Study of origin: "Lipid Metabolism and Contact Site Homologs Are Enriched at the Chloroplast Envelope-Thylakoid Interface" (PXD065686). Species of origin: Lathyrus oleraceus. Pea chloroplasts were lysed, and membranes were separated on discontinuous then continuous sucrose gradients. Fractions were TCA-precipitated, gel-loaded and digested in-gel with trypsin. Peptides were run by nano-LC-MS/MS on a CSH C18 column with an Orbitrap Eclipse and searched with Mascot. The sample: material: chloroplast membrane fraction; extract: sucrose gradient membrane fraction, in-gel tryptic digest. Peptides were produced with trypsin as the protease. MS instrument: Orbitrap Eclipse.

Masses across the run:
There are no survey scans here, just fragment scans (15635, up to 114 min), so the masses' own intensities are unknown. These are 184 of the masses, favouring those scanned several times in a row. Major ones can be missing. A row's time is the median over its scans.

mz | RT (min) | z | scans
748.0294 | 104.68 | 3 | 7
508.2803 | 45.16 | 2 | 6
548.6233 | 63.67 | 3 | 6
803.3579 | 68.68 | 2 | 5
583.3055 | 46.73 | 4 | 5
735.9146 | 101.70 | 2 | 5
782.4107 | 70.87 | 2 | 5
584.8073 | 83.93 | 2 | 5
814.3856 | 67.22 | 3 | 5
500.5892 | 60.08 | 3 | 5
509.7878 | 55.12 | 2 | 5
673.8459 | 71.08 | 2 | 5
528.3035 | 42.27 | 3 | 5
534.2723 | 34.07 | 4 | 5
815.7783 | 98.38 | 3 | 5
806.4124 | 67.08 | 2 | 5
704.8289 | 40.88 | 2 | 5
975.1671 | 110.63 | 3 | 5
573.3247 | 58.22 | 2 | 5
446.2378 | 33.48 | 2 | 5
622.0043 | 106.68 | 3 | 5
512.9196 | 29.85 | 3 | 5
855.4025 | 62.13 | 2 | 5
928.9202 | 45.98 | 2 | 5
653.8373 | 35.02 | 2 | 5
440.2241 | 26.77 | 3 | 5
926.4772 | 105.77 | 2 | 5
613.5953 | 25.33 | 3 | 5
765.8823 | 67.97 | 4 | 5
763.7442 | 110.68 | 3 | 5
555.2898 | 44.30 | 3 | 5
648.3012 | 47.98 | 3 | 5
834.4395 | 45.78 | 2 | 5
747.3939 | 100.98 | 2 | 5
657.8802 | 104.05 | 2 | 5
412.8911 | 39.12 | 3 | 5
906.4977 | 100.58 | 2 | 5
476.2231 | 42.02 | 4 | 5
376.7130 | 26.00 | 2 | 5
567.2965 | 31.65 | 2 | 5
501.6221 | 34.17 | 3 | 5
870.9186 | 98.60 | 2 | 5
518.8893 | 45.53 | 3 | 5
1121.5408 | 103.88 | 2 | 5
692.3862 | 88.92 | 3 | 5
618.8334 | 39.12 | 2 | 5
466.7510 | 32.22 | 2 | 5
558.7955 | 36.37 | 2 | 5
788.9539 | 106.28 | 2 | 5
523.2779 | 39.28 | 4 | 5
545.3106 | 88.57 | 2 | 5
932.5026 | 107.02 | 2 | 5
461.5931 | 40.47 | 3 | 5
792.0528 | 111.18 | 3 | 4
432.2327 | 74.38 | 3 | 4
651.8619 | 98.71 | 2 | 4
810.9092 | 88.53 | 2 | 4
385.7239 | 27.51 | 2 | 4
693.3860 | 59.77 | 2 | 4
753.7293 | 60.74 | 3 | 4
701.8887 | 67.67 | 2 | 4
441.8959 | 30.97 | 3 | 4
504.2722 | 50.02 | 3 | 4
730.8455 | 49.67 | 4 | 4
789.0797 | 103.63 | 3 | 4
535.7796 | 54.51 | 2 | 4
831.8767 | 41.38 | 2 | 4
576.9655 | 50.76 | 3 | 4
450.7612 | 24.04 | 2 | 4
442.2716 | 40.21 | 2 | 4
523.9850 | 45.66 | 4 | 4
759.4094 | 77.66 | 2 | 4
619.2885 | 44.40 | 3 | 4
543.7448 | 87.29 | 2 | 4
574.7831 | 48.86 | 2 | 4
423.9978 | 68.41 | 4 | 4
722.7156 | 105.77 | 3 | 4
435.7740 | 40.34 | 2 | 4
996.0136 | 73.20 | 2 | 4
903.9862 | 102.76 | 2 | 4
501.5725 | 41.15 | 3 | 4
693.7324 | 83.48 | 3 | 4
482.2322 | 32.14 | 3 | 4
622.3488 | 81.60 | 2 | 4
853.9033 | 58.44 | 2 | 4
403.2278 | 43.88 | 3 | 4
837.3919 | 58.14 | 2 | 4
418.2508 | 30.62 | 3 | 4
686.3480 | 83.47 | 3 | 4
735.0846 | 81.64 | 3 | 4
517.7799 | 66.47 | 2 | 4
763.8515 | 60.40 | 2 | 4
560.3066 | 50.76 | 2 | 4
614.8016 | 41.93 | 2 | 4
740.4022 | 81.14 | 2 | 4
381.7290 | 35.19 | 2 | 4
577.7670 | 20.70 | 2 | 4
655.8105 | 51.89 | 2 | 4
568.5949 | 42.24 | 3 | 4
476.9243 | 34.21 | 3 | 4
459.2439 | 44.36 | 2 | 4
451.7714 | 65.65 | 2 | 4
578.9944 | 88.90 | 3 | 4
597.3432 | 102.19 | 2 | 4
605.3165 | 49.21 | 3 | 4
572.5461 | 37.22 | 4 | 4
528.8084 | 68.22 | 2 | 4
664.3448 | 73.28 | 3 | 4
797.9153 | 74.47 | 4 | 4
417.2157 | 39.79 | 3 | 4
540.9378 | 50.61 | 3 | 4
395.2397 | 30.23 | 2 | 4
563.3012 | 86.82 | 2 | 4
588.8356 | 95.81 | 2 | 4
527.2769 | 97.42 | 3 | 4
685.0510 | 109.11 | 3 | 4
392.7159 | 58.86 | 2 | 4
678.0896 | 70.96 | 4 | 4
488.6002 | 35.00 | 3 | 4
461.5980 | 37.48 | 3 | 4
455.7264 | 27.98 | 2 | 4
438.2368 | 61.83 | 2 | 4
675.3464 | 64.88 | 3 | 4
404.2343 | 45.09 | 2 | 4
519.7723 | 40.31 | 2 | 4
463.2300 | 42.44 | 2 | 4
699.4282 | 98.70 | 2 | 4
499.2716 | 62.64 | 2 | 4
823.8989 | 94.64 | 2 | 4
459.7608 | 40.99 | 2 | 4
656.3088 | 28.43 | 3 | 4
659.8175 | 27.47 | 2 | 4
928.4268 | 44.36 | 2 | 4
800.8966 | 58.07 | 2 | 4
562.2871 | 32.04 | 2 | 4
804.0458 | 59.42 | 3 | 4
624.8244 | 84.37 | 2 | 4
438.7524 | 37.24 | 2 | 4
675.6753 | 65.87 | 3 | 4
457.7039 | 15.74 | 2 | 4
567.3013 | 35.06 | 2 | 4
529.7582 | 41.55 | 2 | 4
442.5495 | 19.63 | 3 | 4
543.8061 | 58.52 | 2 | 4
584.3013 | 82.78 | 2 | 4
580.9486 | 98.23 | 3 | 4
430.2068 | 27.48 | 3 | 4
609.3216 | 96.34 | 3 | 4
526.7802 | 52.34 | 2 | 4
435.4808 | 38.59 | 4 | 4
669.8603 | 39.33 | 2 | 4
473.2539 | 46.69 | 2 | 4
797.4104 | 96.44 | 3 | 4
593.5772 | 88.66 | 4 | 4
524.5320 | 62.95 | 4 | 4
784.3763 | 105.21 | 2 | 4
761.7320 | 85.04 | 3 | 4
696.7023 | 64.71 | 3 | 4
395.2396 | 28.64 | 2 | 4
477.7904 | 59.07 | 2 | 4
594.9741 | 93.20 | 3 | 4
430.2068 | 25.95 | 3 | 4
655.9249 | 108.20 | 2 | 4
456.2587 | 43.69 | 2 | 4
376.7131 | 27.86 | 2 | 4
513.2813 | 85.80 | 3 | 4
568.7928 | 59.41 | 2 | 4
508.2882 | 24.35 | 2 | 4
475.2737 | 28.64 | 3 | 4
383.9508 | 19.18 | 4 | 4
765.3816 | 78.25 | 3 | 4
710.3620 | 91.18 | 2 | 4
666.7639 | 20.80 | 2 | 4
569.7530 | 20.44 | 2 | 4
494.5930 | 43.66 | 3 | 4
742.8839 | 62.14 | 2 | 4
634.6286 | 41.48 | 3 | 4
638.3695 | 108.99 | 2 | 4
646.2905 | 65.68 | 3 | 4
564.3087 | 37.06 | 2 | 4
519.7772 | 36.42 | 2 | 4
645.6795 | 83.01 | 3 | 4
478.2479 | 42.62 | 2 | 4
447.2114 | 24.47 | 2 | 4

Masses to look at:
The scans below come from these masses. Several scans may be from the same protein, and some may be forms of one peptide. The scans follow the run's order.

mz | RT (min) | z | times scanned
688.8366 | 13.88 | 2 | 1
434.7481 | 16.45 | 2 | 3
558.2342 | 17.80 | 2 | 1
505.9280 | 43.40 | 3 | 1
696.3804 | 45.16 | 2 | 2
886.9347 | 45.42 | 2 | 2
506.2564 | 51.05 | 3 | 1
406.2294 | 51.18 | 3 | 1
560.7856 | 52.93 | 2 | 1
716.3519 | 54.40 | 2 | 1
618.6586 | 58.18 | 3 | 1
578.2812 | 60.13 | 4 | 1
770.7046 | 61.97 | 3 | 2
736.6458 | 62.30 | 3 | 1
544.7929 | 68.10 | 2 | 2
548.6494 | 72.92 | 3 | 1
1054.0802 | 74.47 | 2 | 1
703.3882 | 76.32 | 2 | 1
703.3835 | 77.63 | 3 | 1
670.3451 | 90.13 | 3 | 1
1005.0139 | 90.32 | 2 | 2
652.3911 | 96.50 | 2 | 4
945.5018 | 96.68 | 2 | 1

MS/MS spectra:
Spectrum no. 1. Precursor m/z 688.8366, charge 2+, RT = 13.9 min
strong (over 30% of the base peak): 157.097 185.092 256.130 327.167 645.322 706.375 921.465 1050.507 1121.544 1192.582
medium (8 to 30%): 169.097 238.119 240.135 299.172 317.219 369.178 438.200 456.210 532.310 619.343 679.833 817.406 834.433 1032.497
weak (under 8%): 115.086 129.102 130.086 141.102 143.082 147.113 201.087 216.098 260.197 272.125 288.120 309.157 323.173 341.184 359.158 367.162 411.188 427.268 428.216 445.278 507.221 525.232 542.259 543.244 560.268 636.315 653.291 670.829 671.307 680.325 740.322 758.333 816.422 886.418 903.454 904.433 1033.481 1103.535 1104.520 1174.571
Marked peaks: 147.11 -> y1+, 260.20 -> y2+, 317.22 -> y3+, 445.28 -> y4+, 532.31 -> y5+, 619.34 -> y6+, 706.38 -> y7+, 834.43 -> y8+, 921.47 -> y9+, 1050.51 -> y10+, 1121.54 -> y11+, 1192.58 -> y12+, 645.32 -> y13++, 185.09 -> b2+, 256.13 -> b3+, 327.17 -> b4+, 456.21 -> b5+, 543.24 -> b6+, 671.31 -> b7+, 758.33 -> b8+, 129.10 -> y1-H2O+, 130.09 -> y1-NH3+, 427.27 -> y4-H2O+, 816.42 -> y8-H2O+, 817.41 -> y8-NH3+, 903.45 -> y9-H2O+, 904.43 -> y9-NH3+, 1032.50 -> y10-H2O+, 1033.48 -> y10-NH3+, 1103.54 -> y11-H2O+, 1104.52 -> y11-NH3+, 1174.57 -> y12-H2O+, 636.32 -> y13-H2O++, 238.12 -> b3-H2O+, 309.16 -> b4-H2O+, 438.20 -> b5-H2O+, 525.23 -> b6-H2O+, 653.29 -> b7-H2O+, 740.32 -> b8-H2O+, 157.10 -> a2+, 299.17 -> a4+, 428.22 -> a5+, 679.83 -> precursor-H2O++, 680.33 -> precursor-NH3++, 115.09 -> internal AA-CO, 141.10 -> internal PA-CO, 143.08 -> internal AA, 169.10 -> internal PA, 201.09 -> internal AE, 216.10 -> internal SQ, 240.14 -> internal PAA, 272.13 -> internal AAE, 288.12 -> internal AES, 359.16 -> internal AAES, 369.18 -> internal PAAE
Best candidate: SPAAESQSSSQGLK
How sure: 99%
From: Protein NLRC3 (KIW84_023345, A0A9D4YDX6)

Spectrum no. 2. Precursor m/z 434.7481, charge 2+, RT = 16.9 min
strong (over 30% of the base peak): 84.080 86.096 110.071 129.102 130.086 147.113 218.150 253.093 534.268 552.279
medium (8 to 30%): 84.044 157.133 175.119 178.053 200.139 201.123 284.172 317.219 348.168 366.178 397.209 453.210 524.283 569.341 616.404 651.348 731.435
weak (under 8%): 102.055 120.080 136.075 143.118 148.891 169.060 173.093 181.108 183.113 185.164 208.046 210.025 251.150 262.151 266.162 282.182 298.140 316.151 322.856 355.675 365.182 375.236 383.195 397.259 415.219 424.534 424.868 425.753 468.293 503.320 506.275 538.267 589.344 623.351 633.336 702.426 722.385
Marked peaks: 147.11 -> y1+, 218.15 -> y2+, 317.22 -> y3+, 503.32 -> y5+, 616.40 -> y6+, 731.44 -> y7+, 253.09 -> b2+, 366.18 -> b3+, 453.21 -> b4+, 552.28 -> b5+, 651.35 -> b6+, 722.39 -> b7+, 129.10 -> y1-H2O+, 130.09 -> y1-NH3+, 200.14 -> y2-H2O+, 201.12 -> y2-NH3+, 348.17 -> b3-H2O+, 534.27 -> b5-H2O+, 633.34 -> b6-H2O+, 524.28 -> a5+, 623.35 -> a6+, 298.14 -> internal DLS-H2O, 316.15 -> internal DLS, 415.22 -> internal DLSV, 84.08 -> K-NH3 immonium, 86.10 -> L/I immonium, 110.07 -> H immonium
Best candidate: HDLSVVAK
How sure: 99%
From: Protein FATTY ACID EXPORT 3, chloroplastic (KIW84_033921, A0A9D4XY60)

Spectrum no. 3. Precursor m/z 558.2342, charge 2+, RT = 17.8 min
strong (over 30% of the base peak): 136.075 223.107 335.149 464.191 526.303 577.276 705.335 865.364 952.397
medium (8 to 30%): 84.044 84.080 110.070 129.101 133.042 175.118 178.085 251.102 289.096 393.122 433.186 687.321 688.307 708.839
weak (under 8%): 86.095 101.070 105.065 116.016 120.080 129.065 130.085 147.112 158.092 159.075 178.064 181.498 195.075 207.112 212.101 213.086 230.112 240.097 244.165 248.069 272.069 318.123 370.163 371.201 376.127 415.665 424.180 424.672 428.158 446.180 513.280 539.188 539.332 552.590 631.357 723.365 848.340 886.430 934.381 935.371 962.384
Marked peaks: 175.12 -> y1+, 335.15 -> y2+, 464.19 -> y3+, 577.28 -> y4+, 705.34 -> y5+, 865.36 -> y6+, 433.19 -> y6++, 952.40 -> y7+, 251.10 -> b2+, 539.19 -> b4+, 158.09 -> y1-NH3+, 318.12 -> y2-NH3+, 446.18 -> y3-H2O+, 687.32 -> y5-H2O+, 688.31 -> y5-NH3+, 848.34 -> y6-NH3+, 424.18 -> y6-H2O++, 424.67 -> y6-NH3++, 934.38 -> y7-H2O+, 935.37 -> y7-NH3+, 393.12 -> b3-H2O+, 223.11 -> a2+, 248.07 -> internal SC[Carbamidomethyl], 289.10 -> internal C[Carbamidomethyl]Q, 376.13 -> internal SC[Carbamidomethyl]Q, 84.04 -> E-H2O immonium, 86.10 -> L/I immonium, 101.07 -> Q immonium, 133.04 -> C(cam) immonium, 136.08 -> Y immonium
Best candidate: YSC[Carbamidomethyl]QIEC[Carbamidomethyl]R
How sure: 99%
From: Variant 2, Protein NEOXANTHIN-DEFICIENT 1 (KIW84_010045, A0A9D5BDR4)

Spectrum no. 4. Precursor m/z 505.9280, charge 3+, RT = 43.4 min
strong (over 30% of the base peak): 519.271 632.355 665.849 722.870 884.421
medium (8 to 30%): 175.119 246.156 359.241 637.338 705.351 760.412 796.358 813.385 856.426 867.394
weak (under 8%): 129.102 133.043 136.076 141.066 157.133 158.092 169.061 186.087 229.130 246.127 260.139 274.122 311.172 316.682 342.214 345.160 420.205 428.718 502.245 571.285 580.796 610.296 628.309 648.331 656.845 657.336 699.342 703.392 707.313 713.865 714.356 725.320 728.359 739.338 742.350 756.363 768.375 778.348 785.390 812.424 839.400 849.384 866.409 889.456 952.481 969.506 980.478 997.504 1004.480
Marked peaks: 175.12 -> y1+, 246.16 -> y2+, 359.24 -> y3+, 519.27 -> y4+, 260.14 -> y4++, 632.36 -> y5+, 316.68 -> y5++, 703.39 -> y6+, 760.41 -> y7+, 889.46 -> y8+, 1004.48 -> y9+, 580.80 -> y10++, 637.34 -> y11++, 665.85 -> y12++, 722.87 -> y13++, 186.09 -> b2+, 756.36 -> b7+, 813.39 -> b8+, 884.42 -> b9+, 997.50 -> b10+, 229.13 -> y2-NH3+, 342.21 -> y3-NH3+, 502.25 -> y4-NH3+, 656.85 -> y12-H2O++, 657.34 -> y12-NH3++, 713.87 -> y13-H2O++, 714.36 -> y13-NH3++, 169.06 -> b2-NH3+, 610.30 -> b6-NH3+, 739.34 -> b7-NH3+, 796.36 -> b8-NH3+, 866.41 -> b9-H2O+, 867.39 -> b9-NH3+, 980.48 -> b10-NH3+, 158.09 -> a2+, 785.39 -> a8+, 856.43 -> a9+, 969.51 -> a10+, 246.13 -> internal LC[Carbamidomethyl]-CO, 274.12 -> internal LC[Carbamidomethyl], 345.16 -> internal ALC[Carbamidomethyl], 133.04 -> C(cam) immonium
Best candidate: ANGLRDEGALC[Carbamidomethyl]LAR
How sure: 99%
From: Protein NLRC3 (KIW84_023345, A0A9D4YDX6)

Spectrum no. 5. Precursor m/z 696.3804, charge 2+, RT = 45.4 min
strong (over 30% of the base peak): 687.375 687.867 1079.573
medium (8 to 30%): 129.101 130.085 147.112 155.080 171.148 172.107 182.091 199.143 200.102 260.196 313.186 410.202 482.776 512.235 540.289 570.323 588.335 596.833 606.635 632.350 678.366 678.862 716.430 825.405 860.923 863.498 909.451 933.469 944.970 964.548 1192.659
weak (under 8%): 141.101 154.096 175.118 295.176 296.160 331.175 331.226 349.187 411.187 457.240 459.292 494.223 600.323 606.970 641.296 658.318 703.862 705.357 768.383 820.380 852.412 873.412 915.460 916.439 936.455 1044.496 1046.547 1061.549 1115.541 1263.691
Marked peaks: 147.11 -> y1+, 260.20 -> y2+, 459.29 -> y4+, 588.34 -> y5+, 716.43 -> y6+, 863.50 -> y7+, 964.55 -> y8+, 482.78 -> y8++, 1079.57 -> y9+, 540.29 -> y9++, 1192.66 -> y10+, 596.83 -> y10++, 1263.69 -> y11+, 632.35 -> y11++, 200.10 -> b2+, 313.19 -> b3+, 933.47 -> b8+, 129.10 -> y1-H2O+, 130.09 -> y1-NH3+, 570.32 -> y5-H2O+, 182.09 -> b2-H2O+, 295.18 -> b3-H2O+, 296.16 -> b3-NH3+, 410.20 -> b4-H2O+, 411.19 -> b4-NH3+, 512.24 -> b5-NH3+, 658.32 -> b6-H2O+, 915.46 -> b8-H2O+, 916.44 -> b8-NH3+, 1044.50 -> b9-NH3+, 1115.54 -> b10-NH3+, 172.11 -> a2+, 687.38 -> precursor-H2O++, 687.87 -> precursor-NH3++, 457.24 -> internal KEQA
Best candidate: QALDTFKEQALK
How sure: 99%
From: Protein FATTY ACID EXPORT 3, chloroplastic (KIW84_033921, A0A9D4XY60)

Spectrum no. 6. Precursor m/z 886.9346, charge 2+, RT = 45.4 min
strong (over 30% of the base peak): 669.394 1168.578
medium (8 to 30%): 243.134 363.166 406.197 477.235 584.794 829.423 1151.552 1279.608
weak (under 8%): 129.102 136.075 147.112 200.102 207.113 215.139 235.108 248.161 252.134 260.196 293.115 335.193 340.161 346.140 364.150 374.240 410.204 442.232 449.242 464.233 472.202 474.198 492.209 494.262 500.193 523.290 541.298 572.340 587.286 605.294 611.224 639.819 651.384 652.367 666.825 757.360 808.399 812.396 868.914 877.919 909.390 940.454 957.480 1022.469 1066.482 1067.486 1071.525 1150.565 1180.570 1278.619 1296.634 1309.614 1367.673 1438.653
Marked peaks: -
Best candidate: unassigned

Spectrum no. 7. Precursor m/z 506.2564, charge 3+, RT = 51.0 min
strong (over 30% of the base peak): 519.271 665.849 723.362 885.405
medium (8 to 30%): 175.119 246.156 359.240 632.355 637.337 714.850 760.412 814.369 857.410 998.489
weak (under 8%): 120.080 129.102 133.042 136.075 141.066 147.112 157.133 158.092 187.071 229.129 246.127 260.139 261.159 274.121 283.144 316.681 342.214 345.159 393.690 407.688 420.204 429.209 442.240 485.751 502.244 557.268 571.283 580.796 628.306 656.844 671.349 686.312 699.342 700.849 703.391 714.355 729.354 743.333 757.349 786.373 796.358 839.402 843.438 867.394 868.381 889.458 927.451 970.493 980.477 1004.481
Compared with scan 4, this peptide measures about 0.99 Da heavier. Recurring here: scan 4's y5++, y6+, y7+, y8+, y9+, y10++, y11++ and y12++. Moved by the same mass: that scan's b2+ to 187.07, b7+ to 757.35, b8+ to 814.37, b9+ to 885.41, b10+ to 998.49.
Marked peaks: 175.12 -> y1+, 246.16 -> y2+, 359.24 -> y3+, 519.27 -> y4+, 260.14 -> y4++, 632.36 -> y5+, 316.68 -> y5++, 703.39 -> y6+, 760.41 -> y7+, 889.46 -> y8+, 1004.48 -> y9+, 580.80 -> y10++, 637.34 -> y11++, 665.85 -> y12++, 723.36 -> y13++, 187.07 -> b2+, 628.31 -> b6+, 757.35 -> b7+, 814.37 -> b8+, 407.69 -> b8++, 885.41 -> b9+, 998.49 -> b10+, 158.09 -> y1-NH3+, 229.13 -> y2-NH3+, 342.21 -> y3-NH3+, 502.24 -> y4-NH3+, 656.84 -> y12-H2O++, 714.36 -> y13-H2O++, 714.85 -> y13-NH3++, 796.36 -> b8-H2O+, 867.39 -> b9-H2O+, 868.38 -> b9-NH3+, 980.48 -> b10-H2O+, 729.35 -> a7+, 786.37 -> a8+, 857.41 -> a9+, 970.49 -> a10+, 246.13 -> internal LC[Carbamidomethyl]-CO, 274.12 -> internal LC[Carbamidomethyl], 345.16 -> internal ALC[Carbamidomethyl], 442.24 -> internal N[Deamidated]GLR, 133.04 -> C(cam) immonium
Best candidate: AN[Deamidated]GLRDEGALC[Carbamidomethyl]LAR
How sure: 99%
From: Protein NLRC3 (KIW84_023345, A0A9D4YDX6)

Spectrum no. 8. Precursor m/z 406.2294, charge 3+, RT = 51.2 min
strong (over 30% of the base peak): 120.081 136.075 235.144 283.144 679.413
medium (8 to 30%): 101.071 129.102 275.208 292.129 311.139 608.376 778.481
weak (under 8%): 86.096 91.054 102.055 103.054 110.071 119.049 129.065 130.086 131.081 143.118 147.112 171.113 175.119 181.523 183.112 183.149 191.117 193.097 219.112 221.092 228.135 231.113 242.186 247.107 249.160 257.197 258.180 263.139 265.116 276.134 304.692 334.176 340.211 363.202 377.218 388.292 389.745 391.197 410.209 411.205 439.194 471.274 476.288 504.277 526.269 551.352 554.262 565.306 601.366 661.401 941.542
Marked peaks: 147.11 -> y1+, 275.21 -> y2+, 388.29 -> y3+, 551.35 -> y4+, 608.38 -> y5+, 304.69 -> y5++, 679.41 -> y6+, 340.21 -> y6++, 778.48 -> y7+, 389.75 -> y7++, 941.54 -> y8+, 471.27 -> y8++, 129.07 -> b2+, 276.13 -> b3+, 439.19 -> b4+, 129.10 -> y1-H2O+, 130.09 -> y1-NH3+, 257.20 -> y2-H2O+, 258.18 -> y2-NH3+, 101.07 -> a2+, 411.21 -> a4+, 143.12 -> internal VA-CO, 171.11 -> internal VA, 191.12 -> internal AF-CO, 193.10 -> internal GY-CO, 219.11 -> internal AF, 221.09 -> internal GY, 228.14 -> internal VAG, 235.14 -> internal YV-CO, 242.19 -> internal IK, 263.14 -> internal YV, 283.14 -> internal FY-CO, 292.13 -> internal AGY, 311.14 -> internal FY, 334.18 -> internal YVA, 391.20 -> internal YVAG, 410.21 -> internal FYV, 86.10 -> L/I immonium, 120.08 -> F immonium, 136.08 -> Y immonium
Best candidate: GAFYVAGYIKK
How sure: 99%
From: Protein NLRC3 (KIW84_023345, A0A9D4YDX6)

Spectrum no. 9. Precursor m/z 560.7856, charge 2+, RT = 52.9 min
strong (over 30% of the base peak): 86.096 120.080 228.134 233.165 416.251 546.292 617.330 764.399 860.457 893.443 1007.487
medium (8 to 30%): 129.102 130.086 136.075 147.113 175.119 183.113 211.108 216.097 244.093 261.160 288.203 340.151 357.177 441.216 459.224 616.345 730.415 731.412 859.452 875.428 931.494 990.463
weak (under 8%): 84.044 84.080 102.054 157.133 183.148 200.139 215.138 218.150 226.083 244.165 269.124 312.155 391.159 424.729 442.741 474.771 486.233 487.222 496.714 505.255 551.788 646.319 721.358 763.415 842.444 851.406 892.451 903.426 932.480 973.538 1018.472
Marked peaks: 175.12 -> y1+, 288.20 -> y2+, 546.29 -> y4+, 617.33 -> y5+, 764.40 -> y6+, 893.44 -> y7+, 1007.49 -> y8+, 228.13 -> b2+, 357.18 -> b3+, 875.43 -> y7-H2O+, 990.46 -> y8-NH3+, 211.11 -> b2-NH3+, 340.15 -> b3-NH3+, 486.23 -> b4-H2O+, 487.22 -> b4-NH3+, 200.14 -> a2+, 551.79 -> precursor-H2O++, 216.10 -> internal NE-CO, 226.08 -> internal NE-H2O, 244.09 -> internal NE, 84.04 -> E-H2O immonium, 86.10 -> L/I immonium, 102.05 -> E immonium, 120.08 -> F immonium
Best candidate: LNEFAQ[Deamidated]ELR
How sure: 98%
From: Protein NLRC3 (KIW84_023345, A0A9D4YDX6)

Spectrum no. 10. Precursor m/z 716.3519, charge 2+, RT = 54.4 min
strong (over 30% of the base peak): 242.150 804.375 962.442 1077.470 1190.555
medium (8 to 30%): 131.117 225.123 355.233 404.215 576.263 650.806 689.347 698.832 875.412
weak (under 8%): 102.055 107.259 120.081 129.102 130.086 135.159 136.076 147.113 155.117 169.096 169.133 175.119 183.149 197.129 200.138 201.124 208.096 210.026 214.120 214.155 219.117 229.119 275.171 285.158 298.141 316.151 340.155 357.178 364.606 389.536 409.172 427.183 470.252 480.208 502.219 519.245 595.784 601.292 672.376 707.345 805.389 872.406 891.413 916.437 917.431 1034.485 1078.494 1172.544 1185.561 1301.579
Marked peaks: 147.11 -> y1+, 275.17 -> y3+, 404.22 -> y4+, 519.25 -> y5+, 576.26 -> y6+, 689.35 -> y7+, 804.38 -> y8+, 875.41 -> y9+, 962.44 -> y10+, 1077.47 -> y11+, 1190.56 -> y12+, 595.78 -> y12++, 242.15 -> b2+, 355.23 -> b3+, 129.10 -> y1-H2O+, 130.09 -> y1-NH3+, 200.14 -> y2-H2O+, 201.12 -> y2-NH3+, 502.22 -> y5-NH3+, 1172.54 -> y12-H2O+, 1301.58 -> y13-NH3+, 650.81 -> y13-H2O++, 225.12 -> b2-NH3+, 214.16 -> a2+, 707.35 -> precursor-H2O++, 229.12 -> internal LN[Deamidated], 298.14 -> internal LN[Deamidated]S-H2O, 316.15 -> internal LN[Deamidated]S, 357.18 -> internal QLN[Deamidated], 102.06 -> E immonium
Best candidate: LQLN[Deamidated]SADLGDEGAK
How sure: 99%
From: Protein NLRC3 (KIW84_023345, A0A9D4YDX6)

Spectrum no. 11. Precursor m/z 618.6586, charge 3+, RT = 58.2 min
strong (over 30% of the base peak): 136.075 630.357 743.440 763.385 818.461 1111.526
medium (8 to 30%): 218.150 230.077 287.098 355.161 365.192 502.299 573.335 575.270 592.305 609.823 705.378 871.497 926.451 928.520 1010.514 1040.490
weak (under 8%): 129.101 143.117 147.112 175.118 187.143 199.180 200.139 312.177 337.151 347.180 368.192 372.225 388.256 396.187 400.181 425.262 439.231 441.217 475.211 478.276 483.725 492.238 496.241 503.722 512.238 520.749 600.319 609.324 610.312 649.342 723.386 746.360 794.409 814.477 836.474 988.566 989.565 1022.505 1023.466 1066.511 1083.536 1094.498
Marked peaks: 147.11 -> y1+, 218.15 -> y2+, 388.26 -> y4+, 502.30 -> y5+, 573.34 -> y6+, 630.36 -> y7+, 743.44 -> y8+, 372.23 -> y8++, 814.48 -> y9+, 871.50 -> y10+, 928.52 -> y11+, 365.19 -> b3+, 478.28 -> b4+, 649.34 -> b6+, 763.39 -> b7+, 926.45 -> b8+, 492.24 -> b9++, 1040.49 -> b10+, 520.75 -> b10++, 1111.53 -> b11+, 129.10 -> y1-H2O+, 347.18 -> b3-H2O+, 746.36 -> b7-NH3+, 483.73 -> b9-NH3++, 1023.47 -> b10-NH3+, 512.24 -> b10-NH3++, 1094.50 -> b11-NH3+, 200.14 -> a2+, 1083.54 -> a11+, 136.08 -> Y immonium
Best candidate: NIHLNGNYGGALGANGLAK
How sure: 99%
From: Protein NLRC3 (KIW84_023345, A0A9D4YDX6)

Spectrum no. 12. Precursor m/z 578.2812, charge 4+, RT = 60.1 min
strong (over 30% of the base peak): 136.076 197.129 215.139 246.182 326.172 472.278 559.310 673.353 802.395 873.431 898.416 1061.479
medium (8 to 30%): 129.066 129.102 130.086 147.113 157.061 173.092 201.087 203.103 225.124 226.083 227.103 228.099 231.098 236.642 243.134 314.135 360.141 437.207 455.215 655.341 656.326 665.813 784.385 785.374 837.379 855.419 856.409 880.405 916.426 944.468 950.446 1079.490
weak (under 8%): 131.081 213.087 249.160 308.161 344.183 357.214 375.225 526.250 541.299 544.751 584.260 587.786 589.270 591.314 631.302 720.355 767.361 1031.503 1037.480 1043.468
Marked peaks: 147.11 -> y1+, 246.18 -> y2+, 375.23 -> y3+, 472.28 -> y4+, 236.64 -> y4++, 559.31 -> y5+, 673.35 -> y6+, 802.40 -> y7+, 873.43 -> y8+, 944.47 -> y9+, 1031.50 -> y10+, 243.13 -> b2+, 344.18 -> b3+, 916.43 -> b8+, 1079.49 -> b9+, 129.10 -> y1-H2O+, 130.09 -> y1-NH3+, 357.21 -> y3-H2O+, 541.30 -> y5-H2O+, 655.34 -> y6-H2O+, 656.33 -> y6-NH3+, 784.39 -> y7-H2O+, 785.37 -> y7-NH3+, 855.42 -> y8-H2O+, 856.41 -> y8-NH3+, 225.12 -> b2-H2O+, 326.17 -> b3-H2O+, 455.22 -> b4-H2O+, 584.26 -> b5-H2O+, 898.42 -> b8-H2O+, 1061.48 -> b9-H2O+, 587.79 -> b10-H2O++, 631.30 -> b11-H2O++, 215.14 -> a2+, 173.09 -> internal AE-CO, 201.09 -> internal AE, 203.10 -> internal TE-CO, 213.09 -> internal TE-H2O, 227.10 -> internal PE, 231.10 -> internal TE, 314.14 -> internal SPE, 360.14 -> internal TEE, 136.08 -> Y immonium
Best candidate: EITEEGKEYLSSAAENSPEVK
How sure: 99%
From: Protein FATTY ACID EXPORT 3, chloroplastic (KIW84_033921, A0A9D4XY60)

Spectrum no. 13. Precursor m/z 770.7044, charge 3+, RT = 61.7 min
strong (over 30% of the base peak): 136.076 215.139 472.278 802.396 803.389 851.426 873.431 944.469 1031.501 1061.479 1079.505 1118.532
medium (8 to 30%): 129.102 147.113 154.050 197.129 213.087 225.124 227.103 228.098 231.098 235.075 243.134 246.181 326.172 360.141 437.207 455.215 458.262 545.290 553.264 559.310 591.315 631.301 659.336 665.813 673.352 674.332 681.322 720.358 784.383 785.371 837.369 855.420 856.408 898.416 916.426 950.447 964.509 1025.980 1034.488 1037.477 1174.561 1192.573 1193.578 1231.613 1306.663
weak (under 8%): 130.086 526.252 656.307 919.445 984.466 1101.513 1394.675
The same neutral mass as scan 12, in a different charge state, but 2 min later. The peaks in common include scan 12's y2+, y4+, y5+, y6+, y7+, y8+, y9+ and y10+.
Marked peaks: 147.11 -> y1+, 246.18 -> y2+, 472.28 -> y4+, 559.31 -> y5+, 673.35 -> y6+, 802.40 -> y7+, 873.43 -> y8+, 944.47 -> y9+, 1031.50 -> y10+, 1118.53 -> y11+, 1231.61 -> y12+, 1394.68 -> y13+, 919.45 -> y17++, 1034.49 -> y19++, 243.13 -> b2+, 916.43 -> b8+, 1192.57 -> b10+, 129.10 -> y1-H2O+, 130.09 -> y1-NH3+, 784.38 -> y7-H2O+, 785.37 -> y7-NH3+, 855.42 -> y8-H2O+, 856.41 -> y8-NH3+, 1101.51 -> y11-NH3+, 1025.98 -> y19-NH3++, 225.12 -> b2-H2O+, 326.17 -> b3-H2O+, 455.22 -> b4-H2O+, 898.42 -> b8-H2O+, 1061.48 -> b9-H2O+, 1174.56 -> b10-H2O+, 631.30 -> b11-H2O++, 215.14 -> a2+, 213.09 -> internal TE-H2O, 227.10 -> internal PE, 231.10 -> internal TE, 360.14 -> internal TEE, 136.08 -> Y immonium
Best candidate: EITEEGKEYLSSAAENSPEVK
How sure: 99%
From: Protein FATTY ACID EXPORT 3, chloroplastic (KIW84_033921, A0A9D4XY60)

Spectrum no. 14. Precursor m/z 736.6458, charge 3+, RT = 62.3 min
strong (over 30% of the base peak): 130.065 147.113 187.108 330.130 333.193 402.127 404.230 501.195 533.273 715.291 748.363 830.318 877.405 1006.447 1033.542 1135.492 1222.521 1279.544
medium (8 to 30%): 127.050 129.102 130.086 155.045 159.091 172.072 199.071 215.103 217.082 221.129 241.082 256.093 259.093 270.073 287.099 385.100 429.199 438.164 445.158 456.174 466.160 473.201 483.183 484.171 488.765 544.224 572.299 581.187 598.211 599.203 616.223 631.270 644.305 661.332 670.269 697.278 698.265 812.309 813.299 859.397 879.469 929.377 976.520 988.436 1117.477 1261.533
Marked peaks: 147.11 -> y1+, 333.19 -> y2+, 404.23 -> y3+, 533.27 -> y4+, 661.33 -> y5+, 748.36 -> y6+, 877.41 -> y7+, 1006.45 -> y8+, 1135.49 -> y9+, 1222.52 -> y10+, 1279.54 -> y11+, 172.07 -> b2+, 287.10 -> b3+, 402.13 -> b4+, 501.20 -> b5+, 616.22 -> b6+, 715.29 -> b7+, 830.32 -> b8+, 929.38 -> b9+, 129.10 -> y1-H2O+, 130.09 -> y1-NH3+, 644.31 -> y5-NH3+, 859.40 -> y7-H2O+, 988.44 -> y8-H2O+, 1117.48 -> y9-H2O+, 1261.53 -> y11-H2O+, 631.27 -> y11-H2O++, 155.05 -> b2-NH3+, 270.07 -> b3-NH3+, 385.10 -> b4-NH3+, 483.18 -> b5-H2O+, 484.17 -> b5-NH3+, 598.21 -> b6-H2O+, 697.28 -> b7-H2O+, 698.27 -> b7-NH3+, 812.31 -> b8-H2O+, 473.20 -> a5+, 187.11 -> internal DV-CO, 199.07 -> internal SE-H2O, 215.10 -> internal DV, 217.08 -> internal SE, 241.08 -> internal EE-H2O, 259.09 -> internal EE, 330.13 -> internal DDV, 429.20 -> internal DVDV, 445.16 -> internal DDVD, 159.09 -> W immonium
Best candidate: GNDDVDVDVGSEEESQEAWK
How sure: 99%
From: Protein FATTY ACID EXPORT 3, chloroplastic (KIW84_033921, A0A9D4XY60)

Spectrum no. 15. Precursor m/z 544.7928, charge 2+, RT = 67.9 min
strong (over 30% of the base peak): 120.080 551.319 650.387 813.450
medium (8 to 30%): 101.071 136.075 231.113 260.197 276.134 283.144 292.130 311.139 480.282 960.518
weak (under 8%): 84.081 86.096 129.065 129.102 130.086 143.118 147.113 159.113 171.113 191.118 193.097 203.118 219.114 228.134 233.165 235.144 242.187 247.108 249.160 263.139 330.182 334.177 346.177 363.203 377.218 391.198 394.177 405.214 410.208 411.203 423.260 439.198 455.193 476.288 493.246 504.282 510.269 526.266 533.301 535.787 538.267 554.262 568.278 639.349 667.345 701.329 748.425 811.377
Relative to scan 8, the neutral mass is about 128.10 Da lighter. Recurring here: scan 8's b2+, b3+, b4+ and y1+. Moved by the same mass: that scan's y3+ to 260.20 (y2+ here), y4+ to 423.26 (y3+ here), y5+ to 480.28 (y4+ here), y6+ to 551.32 (y5+ here), y7+ to 650.39 (y6+ here).
Marked peaks: 147.11 -> y1+, 260.20 -> y2+, 423.26 -> y3+, 480.28 -> y4+, 551.32 -> y5+, 650.39 -> y6+, 813.45 -> y7+, 960.52 -> y8+, 129.07 -> b2+, 276.13 -> b3+, 439.20 -> b4+, 538.27 -> b5+, 129.10 -> y1-H2O+, 130.09 -> y1-NH3+, 242.19 -> y2-H2O+, 811.38 -> b8-H2O+, 101.07 -> a2+, 411.20 -> a4+, 510.27 -> a5+, 535.79 -> precursor-H2O++, 143.12 -> internal VA-CO, 171.11 -> internal VA, 191.12 -> internal AF-CO, 219.11 -> internal AF, 228.13 -> internal VAG, 235.14 -> internal YV-CO, 263.14 -> internal YV, 283.14 -> internal FY-CO, 292.13 -> internal AGY, 311.14 -> internal FY, 334.18 -> internal YVA, 391.20 -> internal YVAG, 405.21 -> internal AGYI, 410.21 -> internal FYV, 84.08 -> K-NH3 immonium, 86.10 -> L/I immonium, 120.08 -> F immonium, 136.08 -> Y immonium
Best candidate: GAFYVAGYIK
How sure: 99%
From: Protein NLRC3 (KIW84_023345, A0A9D4YDX6)

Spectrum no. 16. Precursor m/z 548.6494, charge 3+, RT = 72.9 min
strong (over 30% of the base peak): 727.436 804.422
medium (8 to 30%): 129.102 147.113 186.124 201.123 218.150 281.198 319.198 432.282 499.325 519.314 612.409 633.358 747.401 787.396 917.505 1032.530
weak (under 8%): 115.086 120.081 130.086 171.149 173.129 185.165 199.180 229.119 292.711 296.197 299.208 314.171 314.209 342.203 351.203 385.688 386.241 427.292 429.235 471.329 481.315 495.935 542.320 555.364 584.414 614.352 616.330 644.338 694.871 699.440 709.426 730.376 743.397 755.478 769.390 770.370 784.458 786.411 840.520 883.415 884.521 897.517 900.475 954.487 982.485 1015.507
Marked peaks: 147.11 -> y1+, 218.15 -> y2+, 319.20 -> y3+, 432.28 -> y4+, 519.31 -> y5+, 633.36 -> y6+, 747.40 -> y7+, 804.42 -> y8+, 917.51 -> y9+, 1032.53 -> y10+, 186.12 -> b2+, 299.21 -> b3+, 386.24 -> b4+, 499.33 -> b5+, 612.41 -> b6+, 727.44 -> b7+, 840.52 -> b8+, 129.10 -> y1-H2O+, 130.09 -> y1-NH3+, 201.12 -> y2-NH3+, 616.33 -> y6-NH3+, 730.38 -> y7-NH3+, 786.41 -> y8-H2O+, 787.40 -> y8-NH3+, 900.48 -> y9-NH3+, 1015.51 -> y10-NH3+, 281.20 -> b3-H2O+, 481.32 -> b5-H2O+, 709.43 -> b7-H2O+, 471.33 -> a5+, 584.41 -> a6+, 699.44 -> a7+, 229.12 -> internal LD, 296.20 -> internal LSL-H2O, 314.21 -> internal LSL, 342.20 -> internal LLD, 427.29 -> internal LSLL, 429.24 -> internal SLLD
Best candidate: GKLSLLDIGNNSLTAK
How sure: 99%
From: Protein NLRC3 (KIW84_023345, A0A9D4YDX6)

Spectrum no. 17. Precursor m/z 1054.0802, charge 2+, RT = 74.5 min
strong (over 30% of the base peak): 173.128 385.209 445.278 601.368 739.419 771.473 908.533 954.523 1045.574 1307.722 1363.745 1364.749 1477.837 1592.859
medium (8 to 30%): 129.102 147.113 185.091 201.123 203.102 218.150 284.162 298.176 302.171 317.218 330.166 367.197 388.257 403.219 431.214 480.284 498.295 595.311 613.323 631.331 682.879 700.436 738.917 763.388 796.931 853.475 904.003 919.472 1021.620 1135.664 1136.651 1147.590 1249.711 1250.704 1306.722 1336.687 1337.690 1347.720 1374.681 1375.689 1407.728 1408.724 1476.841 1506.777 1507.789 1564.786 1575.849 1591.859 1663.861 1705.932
Marked peaks: 147.11 -> y1+, 218.15 -> y2+, 317.22 -> y3+, 388.26 -> y4+, 445.28 -> y5+, 601.37 -> y7+, 700.44 -> y8+, 771.47 -> y9+, 908.53 -> y10+, 1021.62 -> y11+, 1135.66 -> y12+, 1249.71 -> y13+, 1306.72 -> y14+, 1363.75 -> y15+, 1476.84 -> y16+, 738.92 -> y16++, 1591.86 -> y17+, 201.12 -> b2+, 302.17 -> b3+, 403.22 -> b4+, 631.33 -> b6+, 1336.69 -> b13+, 1407.73 -> b14+, 1506.78 -> b15+, 129.10 -> y1-H2O+, 284.16 -> b3-H2O+, 385.21 -> b4-H2O+, 498.30 -> b5-H2O+, 613.32 -> b6-H2O+, 173.13 -> a2+, 1045.57 -> precursor-NH3++, 185.09 -> internal TT-H2O, 203.10 -> internal TT, 330.17 -> internal TLD, 431.21 -> internal TTLD, 1307.72 -> y14+ 13C, 1337.69 -> b13+ 13C, 1408.72 -> b14+ 13C
Best candidate: SITTLDLGGNNIHAVGVGAVAK
How sure: 99%
From: Protein NLRC3 (KIW84_023345, A0A9D4YDX6)

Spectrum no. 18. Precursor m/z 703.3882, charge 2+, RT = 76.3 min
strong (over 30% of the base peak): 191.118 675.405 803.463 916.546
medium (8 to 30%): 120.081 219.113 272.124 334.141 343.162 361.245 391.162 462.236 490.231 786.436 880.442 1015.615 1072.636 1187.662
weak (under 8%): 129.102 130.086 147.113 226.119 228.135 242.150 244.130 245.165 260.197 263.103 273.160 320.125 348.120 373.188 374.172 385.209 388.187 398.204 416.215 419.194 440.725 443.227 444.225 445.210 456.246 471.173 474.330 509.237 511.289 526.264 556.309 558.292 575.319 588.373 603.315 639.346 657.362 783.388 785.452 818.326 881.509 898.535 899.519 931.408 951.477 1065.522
Marked peaks: 147.11 -> y1+, 260.20 -> y2+, 361.25 -> y3+, 474.33 -> y4+, 588.37 -> y5+, 675.41 -> y6+, 803.46 -> y7+, 916.55 -> y8+, 1015.62 -> y9+, 1072.64 -> y10+, 1187.66 -> y11+, 219.11 -> b2+, 334.14 -> b3+, 391.16 -> b4+, 490.23 -> b5+, 603.32 -> b6+, 129.10 -> y1-H2O+, 130.09 -> y1-NH3+, 785.45 -> y7-H2O+, 786.44 -> y7-NH3+, 898.54 -> y8-H2O+, 899.52 -> y8-NH3+, 191.12 -> a2+, 462.24 -> a5+, 575.32 -> a6+, 228.14 -> internal NI, 242.15 -> internal LQ, 263.10 -> internal FD, 272.12 -> internal DGV, 320.13 -> internal FDG, 385.21 -> internal DGVL, 416.22 -> internal SNIT, 419.19 -> internal FDGV, 443.23 -> internal LQSN, 120.08 -> F immonium
Best candidate: AFDGVLQSNITLK
How sure: 99%
From: Protein NLRC3 (KIW84_023345, A0A9D4YDX6)
Likely co-fragmented peptide: ISM[Oxidation]PEEDLLNAPGETYSVK (3+), giving 445.21 -> b4+, 783.39 -> y7+, 818.33 -> b7+, 880.44 -> y8+, 931.41 -> b8+, 951.48 -> y9+, 1065.52 -> y10+

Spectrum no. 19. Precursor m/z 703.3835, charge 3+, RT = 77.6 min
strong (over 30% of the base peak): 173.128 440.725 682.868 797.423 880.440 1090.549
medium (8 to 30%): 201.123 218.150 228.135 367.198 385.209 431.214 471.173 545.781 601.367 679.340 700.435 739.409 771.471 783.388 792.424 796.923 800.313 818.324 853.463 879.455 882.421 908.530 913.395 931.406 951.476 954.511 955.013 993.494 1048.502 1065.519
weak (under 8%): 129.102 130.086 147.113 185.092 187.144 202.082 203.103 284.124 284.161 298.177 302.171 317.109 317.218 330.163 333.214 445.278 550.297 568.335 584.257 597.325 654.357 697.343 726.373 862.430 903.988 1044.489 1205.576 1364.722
Compared with scan 17, this peptide measures about 0.98 Da heavier. Recurring here: scan 17's y1+, y2+, y3+, y5+, y7+, y8+, y9+ and y10+. Shifted by that mass, divided by the ion's charge: that scan's y15+ to 1364.72, y16++ to 739.41.
Marked peaks: 147.11 -> y1+, 218.15 -> y2+, 317.22 -> y3+, 445.28 -> y5+, 601.37 -> y7+, 700.44 -> y8+, 771.47 -> y9+, 908.53 -> y10+, 568.34 -> y12++, 654.36 -> y14++, 1364.72 -> y15+, 682.87 -> y15++, 739.41 -> y16++, 796.92 -> y17++, 853.46 -> y18++, 903.99 -> y19++, 954.51 -> y20++, 201.12 -> b2+, 302.17 -> b3+, 129.10 -> y1-H2O+, 130.09 -> y1-NH3+, 284.16 -> b3-H2O+, 385.21 -> b4-H2O+, 173.13 -> a2+, 228.14 -> internal LGG, 431.21 -> internal TTLD, 797.42 -> y17++ 13C, 955.01 -> y20++ 13C
Best candidate: SITTLDLGGN[Deamidated]NIHAVGVGAVAK
How sure: 80%
Alternative assignments: SITTLDLGGNN[Deamidated]IHAVGVGAVAK (confidence 15%)
The site of the modification is ambiguous.
From: Protein NLRC3 (KIW84_023345, A0A9D4YDX6)

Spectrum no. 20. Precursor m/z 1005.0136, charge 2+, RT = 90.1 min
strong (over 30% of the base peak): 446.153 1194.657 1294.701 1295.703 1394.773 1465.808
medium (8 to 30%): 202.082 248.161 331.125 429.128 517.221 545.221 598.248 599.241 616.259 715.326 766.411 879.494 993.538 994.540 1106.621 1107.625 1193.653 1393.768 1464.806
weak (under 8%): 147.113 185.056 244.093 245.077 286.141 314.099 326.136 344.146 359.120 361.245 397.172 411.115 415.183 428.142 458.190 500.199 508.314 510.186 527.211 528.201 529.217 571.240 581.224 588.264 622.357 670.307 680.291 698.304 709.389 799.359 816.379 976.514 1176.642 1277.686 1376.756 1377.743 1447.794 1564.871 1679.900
Marked peaks: 147.11 -> y1+, 248.16 -> y2+, 361.25 -> y3+, 508.31 -> y4+, 622.36 -> y5+, 709.39 -> y6+, 766.41 -> y7+, 879.49 -> y8+, 993.54 -> y9+, 1106.62 -> y10+, 1193.65 -> y11+, 1294.70 -> y12+, 1393.77 -> y13+, 1464.81 -> y14+, 202.08 -> b2+, 331.13 -> b3+, 446.15 -> b4+, 545.22 -> b5+, 616.26 -> b6+, 715.33 -> b7+, 816.38 -> b8+, 976.51 -> y9-NH3+, 1277.69 -> y12-NH3+, 1447.79 -> y14-NH3+, 185.06 -> b2-NH3+, 314.10 -> b3-NH3+, 428.14 -> b4-H2O+, 429.13 -> b4-NH3+, 527.21 -> b5-H2O+, 598.25 -> b6-H2O+, 698.30 -> b7-NH3+, 588.26 -> a6+, 244.09 -> internal NE, 245.08 -> internal ED, 286.14 -> internal DVA, 326.14 -> internal EDV-H2O, 344.15 -> internal EDV, 359.12 -> internal NED, 415.18 -> internal EDVA, 458.19 -> internal NEDV, 994.54 -> y9+ 13C, 1194.66 -> y11+ 13C
Best candidate: SNEDVAVTSLNLGSNFLTK
How sure: 99%
From: Protein NLRC3 (KIW84_023345, A0A9D4YDX6)

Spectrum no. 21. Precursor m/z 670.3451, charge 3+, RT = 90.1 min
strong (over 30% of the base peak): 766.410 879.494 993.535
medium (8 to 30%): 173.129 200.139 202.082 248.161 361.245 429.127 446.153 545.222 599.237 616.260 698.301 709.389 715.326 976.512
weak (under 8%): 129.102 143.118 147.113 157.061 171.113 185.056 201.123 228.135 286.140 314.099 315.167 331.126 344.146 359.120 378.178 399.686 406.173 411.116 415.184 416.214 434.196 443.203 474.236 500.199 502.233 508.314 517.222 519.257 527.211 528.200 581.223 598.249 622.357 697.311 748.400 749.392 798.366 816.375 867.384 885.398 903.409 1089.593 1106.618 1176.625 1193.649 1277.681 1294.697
Same neutral mass as scan 20, at another charge and at about the same time. The peaks in common include that scan's y5+, y6+, y7+, y8+, y9+, y10+, y11+ and y12+.
Marked peaks: 147.11 -> y1+, 248.16 -> y2+, 361.25 -> y3+, 508.31 -> y4+, 622.36 -> y5+, 709.39 -> y6+, 766.41 -> y7+, 879.49 -> y8+, 993.54 -> y9+, 1106.62 -> y10+, 1193.65 -> y11+, 1294.70 -> y12+, 202.08 -> b2+, 331.13 -> b3+, 446.15 -> b4+, 545.22 -> b5+, 616.26 -> b6+, 715.33 -> b7+, 816.38 -> b8+, 903.41 -> b9+, 129.10 -> y1-H2O+, 748.40 -> y7-H2O+, 976.51 -> y9-NH3+, 1089.59 -> y10-NH3+, 1176.63 -> y11-NH3+, 1277.68 -> y12-NH3+, 185.06 -> b2-NH3+, 314.10 -> b3-NH3+, 429.13 -> b4-NH3+, 527.21 -> b5-H2O+, 528.20 -> b5-NH3+, 598.25 -> b6-H2O+, 599.24 -> b6-NH3+, 697.31 -> b7-H2O+, 698.30 -> b7-NH3+, 798.37 -> b8-H2O+, 885.40 -> b9-H2O+, 517.22 -> a5+, 143.12 -> internal VA-CO, 171.11 -> internal VA, 173.13 -> internal VT-CO, 200.14 -> internal LN-CO, 201.12 -> internal VT, 228.14 -> internal LN, 286.14 -> internal DVA, 315.17 -> internal SLN, 344.15 -> internal EDV, 359.12 -> internal NED, 406.17 -> internal GSNF, 415.18 -> internal EDVA, 416.21 -> internal TSLN
Best candidate: SNEDVAVTSLNLGSNFLTK
How sure: 99%
From: Protein NLRC3 (KIW84_023345, A0A9D4YDX6)

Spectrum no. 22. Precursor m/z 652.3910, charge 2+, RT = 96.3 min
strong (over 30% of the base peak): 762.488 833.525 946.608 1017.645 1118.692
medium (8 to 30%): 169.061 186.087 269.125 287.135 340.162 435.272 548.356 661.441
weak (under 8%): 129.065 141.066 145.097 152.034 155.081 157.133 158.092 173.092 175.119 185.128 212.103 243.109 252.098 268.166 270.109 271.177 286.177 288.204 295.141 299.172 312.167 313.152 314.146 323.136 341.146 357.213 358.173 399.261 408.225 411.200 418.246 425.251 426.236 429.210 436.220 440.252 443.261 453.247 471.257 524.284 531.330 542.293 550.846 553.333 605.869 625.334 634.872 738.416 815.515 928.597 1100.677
Marked peaks: 175.12 -> y1+, 288.20 -> y2+, 435.27 -> y3+, 548.36 -> y4+, 661.44 -> y5+, 762.49 -> y6+, 833.53 -> y7+, 946.61 -> y8+, 1017.65 -> y9+, 1118.69 -> y10+, 186.09 -> b2+, 287.14 -> b3+, 358.17 -> b4+, 471.26 -> b5+, 542.29 -> b6+, 271.18 -> y2-NH3+, 418.25 -> y3-NH3+, 531.33 -> y4-NH3+, 815.52 -> y7-H2O+, 928.60 -> y8-H2O+, 1100.68 -> y10-H2O+, 550.85 -> y10-H2O++, 169.06 -> b2-NH3+, 269.13 -> b3-H2O+, 270.11 -> b3-NH3+, 340.16 -> b4-H2O+, 341.15 -> b4-NH3+, 453.25 -> b5-H2O+, 524.28 -> b6-H2O+, 625.33 -> b7-H2O+, 738.42 -> b8-H2O+, 158.09 -> a2+, 443.26 -> a5+, 145.10 -> internal TA-CO, 155.08 -> internal TA-H2O, 157.13 -> internal AI-CO, 173.09 -> internal TA, 185.13 -> internal AI, 268.17 -> internal TAI-H2O, 286.18 -> internal TAI, 357.21 -> internal TAIA, 399.26 -> internal IATI
Best candidate: GQTAIATILFLR
How sure: 99%
From: Protein FATTY ACID EXPORT 3, chloroplastic (KIW84_033921, A0A9D4XY60)

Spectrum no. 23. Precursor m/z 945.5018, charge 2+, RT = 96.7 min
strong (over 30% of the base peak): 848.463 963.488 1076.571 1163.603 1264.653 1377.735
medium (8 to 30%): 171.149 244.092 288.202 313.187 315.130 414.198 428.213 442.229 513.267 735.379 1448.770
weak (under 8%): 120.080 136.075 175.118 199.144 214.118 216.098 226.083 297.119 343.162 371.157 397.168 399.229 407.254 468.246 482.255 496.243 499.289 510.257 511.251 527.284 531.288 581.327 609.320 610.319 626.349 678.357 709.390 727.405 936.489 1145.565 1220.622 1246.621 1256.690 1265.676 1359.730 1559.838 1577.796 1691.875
Marked peaks: 175.12 -> y1+, 288.20 -> y2+, 531.29 -> y4+, 678.36 -> y5+, 735.38 -> y6+, 848.46 -> y7+, 963.49 -> y8+, 1076.57 -> y9+, 1163.60 -> y10+, 1264.65 -> y11+, 1377.74 -> y12+, 1448.77 -> y13+, 199.14 -> b2+, 313.19 -> b3+, 442.23 -> b4+, 513.27 -> b5+, 626.35 -> b6+, 727.41 -> b7+, 496.24 -> b5-NH3+, 609.32 -> b6-NH3+, 709.39 -> b7-H2O+, 171.15 -> a2+, 936.49 -> precursor-H2O++, 214.12 -> internal VN, 216.10 -> internal NE-CO, 226.08 -> internal NE-H2O, 244.09 -> internal NE, 297.12 -> internal NEA-H2O, 315.13 -> internal NEA, 343.16 -> internal VNE, 414.20 -> internal VNEA, 428.21 -> internal NEAL, 120.08 -> F immonium
Best candidate: VVNEALTSLDLGFNEIR
How sure: 99%
From: Protein NLRC3 (KIW84_023345, A0A9D4YDX6)

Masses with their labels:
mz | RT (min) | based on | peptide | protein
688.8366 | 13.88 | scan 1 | SPAAESQSSSQGLK | Protein NLRC3 (A0A9D4YDX6)
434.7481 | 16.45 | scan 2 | HDLSVVAK | Protein FATTY ACID EXPORT 3, chloroplastic (A0A9D4XY60)
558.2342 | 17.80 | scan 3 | YSC[Carbamidomethyl]QIEC[Carbamidomethyl]R | Variant 2, Protein NEOXANTHIN-DEFICIENT 1 (A0A9D5BDR4)
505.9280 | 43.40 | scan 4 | ANGLRDEGALC[Carbamidomethyl]LAR | Protein NLRC3 (A0A9D4YDX6)
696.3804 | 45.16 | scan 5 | QALDTFKEQALK | Protein FATTY ACID EXPORT 3, chloroplastic (A0A9D4XY60)
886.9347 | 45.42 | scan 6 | unlabelled | -
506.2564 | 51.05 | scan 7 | AN[Deamidated]GLRDEGALC[Carbamidomethyl]LAR | Protein NLRC3 (A0A9D4YDX6)
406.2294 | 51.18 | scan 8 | GAFYVAGYIKK | Protein NLRC3 (A0A9D4YDX6)
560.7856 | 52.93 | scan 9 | LNEFAQ[Deamidated]ELR | Protein NLRC3 (A0A9D4YDX6)
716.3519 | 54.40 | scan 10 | LQLN[Deamidated]SADLGDEGAK | Protein NLRC3 (A0A9D4YDX6)
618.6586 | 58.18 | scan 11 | NIHLNGNYGGALGANGLAK | Protein NLRC3 (A0A9D4YDX6)
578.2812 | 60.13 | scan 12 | EITEEGKEYLSSAAENSPEVK | Protein FATTY ACID EXPORT 3, chloroplastic (A0A9D4XY60)
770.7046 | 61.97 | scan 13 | EITEEGKEYLSSAAENSPEVK | Protein FATTY ACID EXPORT 3, chloroplastic (A0A9D4XY60)
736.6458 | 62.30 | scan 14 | GNDDVDVDVGSEEESQEAWK | Protein FATTY ACID EXPORT 3, chloroplastic (A0A9D4XY60)
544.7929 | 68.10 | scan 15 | GAFYVAGYIK | Protein NLRC3 (A0A9D4YDX6)
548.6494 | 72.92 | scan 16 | GKLSLLDIGNNSLTAK | Protein NLRC3 (A0A9D4YDX6)
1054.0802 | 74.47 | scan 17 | SITTLDLGGNNIHAVGVGAVAK | Protein NLRC3 (A0A9D4YDX6)
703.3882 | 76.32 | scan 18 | AFDGVLQSNITLK | Protein NLRC3 (A0A9D4YDX6)
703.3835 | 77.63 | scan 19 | SITTLDLGGN[Deamidated]NIHAVGVGAVAK (site uncertain) | Protein NLRC3 (A0A9D4YDX6)
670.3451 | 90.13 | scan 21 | SNEDVAVTSLNLGSNFLTK | Protein NLRC3 (A0A9D4YDX6)
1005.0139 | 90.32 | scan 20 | SNEDVAVTSLNLGSNFLTK | Protein NLRC3 (A0A9D4YDX6)
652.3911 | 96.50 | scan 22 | GQTAIATILFLR | Protein FATTY ACID EXPORT 3, chloroplastic (A0A9D4XY60)
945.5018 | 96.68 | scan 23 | VVNEALTSLDLGFNEIR | Protein NLRC3 (A0A9D4YDX6)

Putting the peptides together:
- Scans 1, 4, 7, 8, 9, 10, 11, 15, 16, 17, 18, 19, 20, 21 and 23: 12 peptides of Protein NLRC3 (KIW84_023345, A0A9D4YDX6). These scans cover residues 128-141, 166-174, 221-233, 263-276, 318-336, 371-397, 428-449, 520-533, 537-553 and 566-584 of its 609 residues.
- Scans 2, 5, 12, 13, 14 and 22: 5 peptides of Protein FATTY ACID EXPORT 3, chloroplastic (KIW84_033921, A0A9D4XY60). These scans cover residues 73-104, 140-168 and 250-261 of its 307 residues.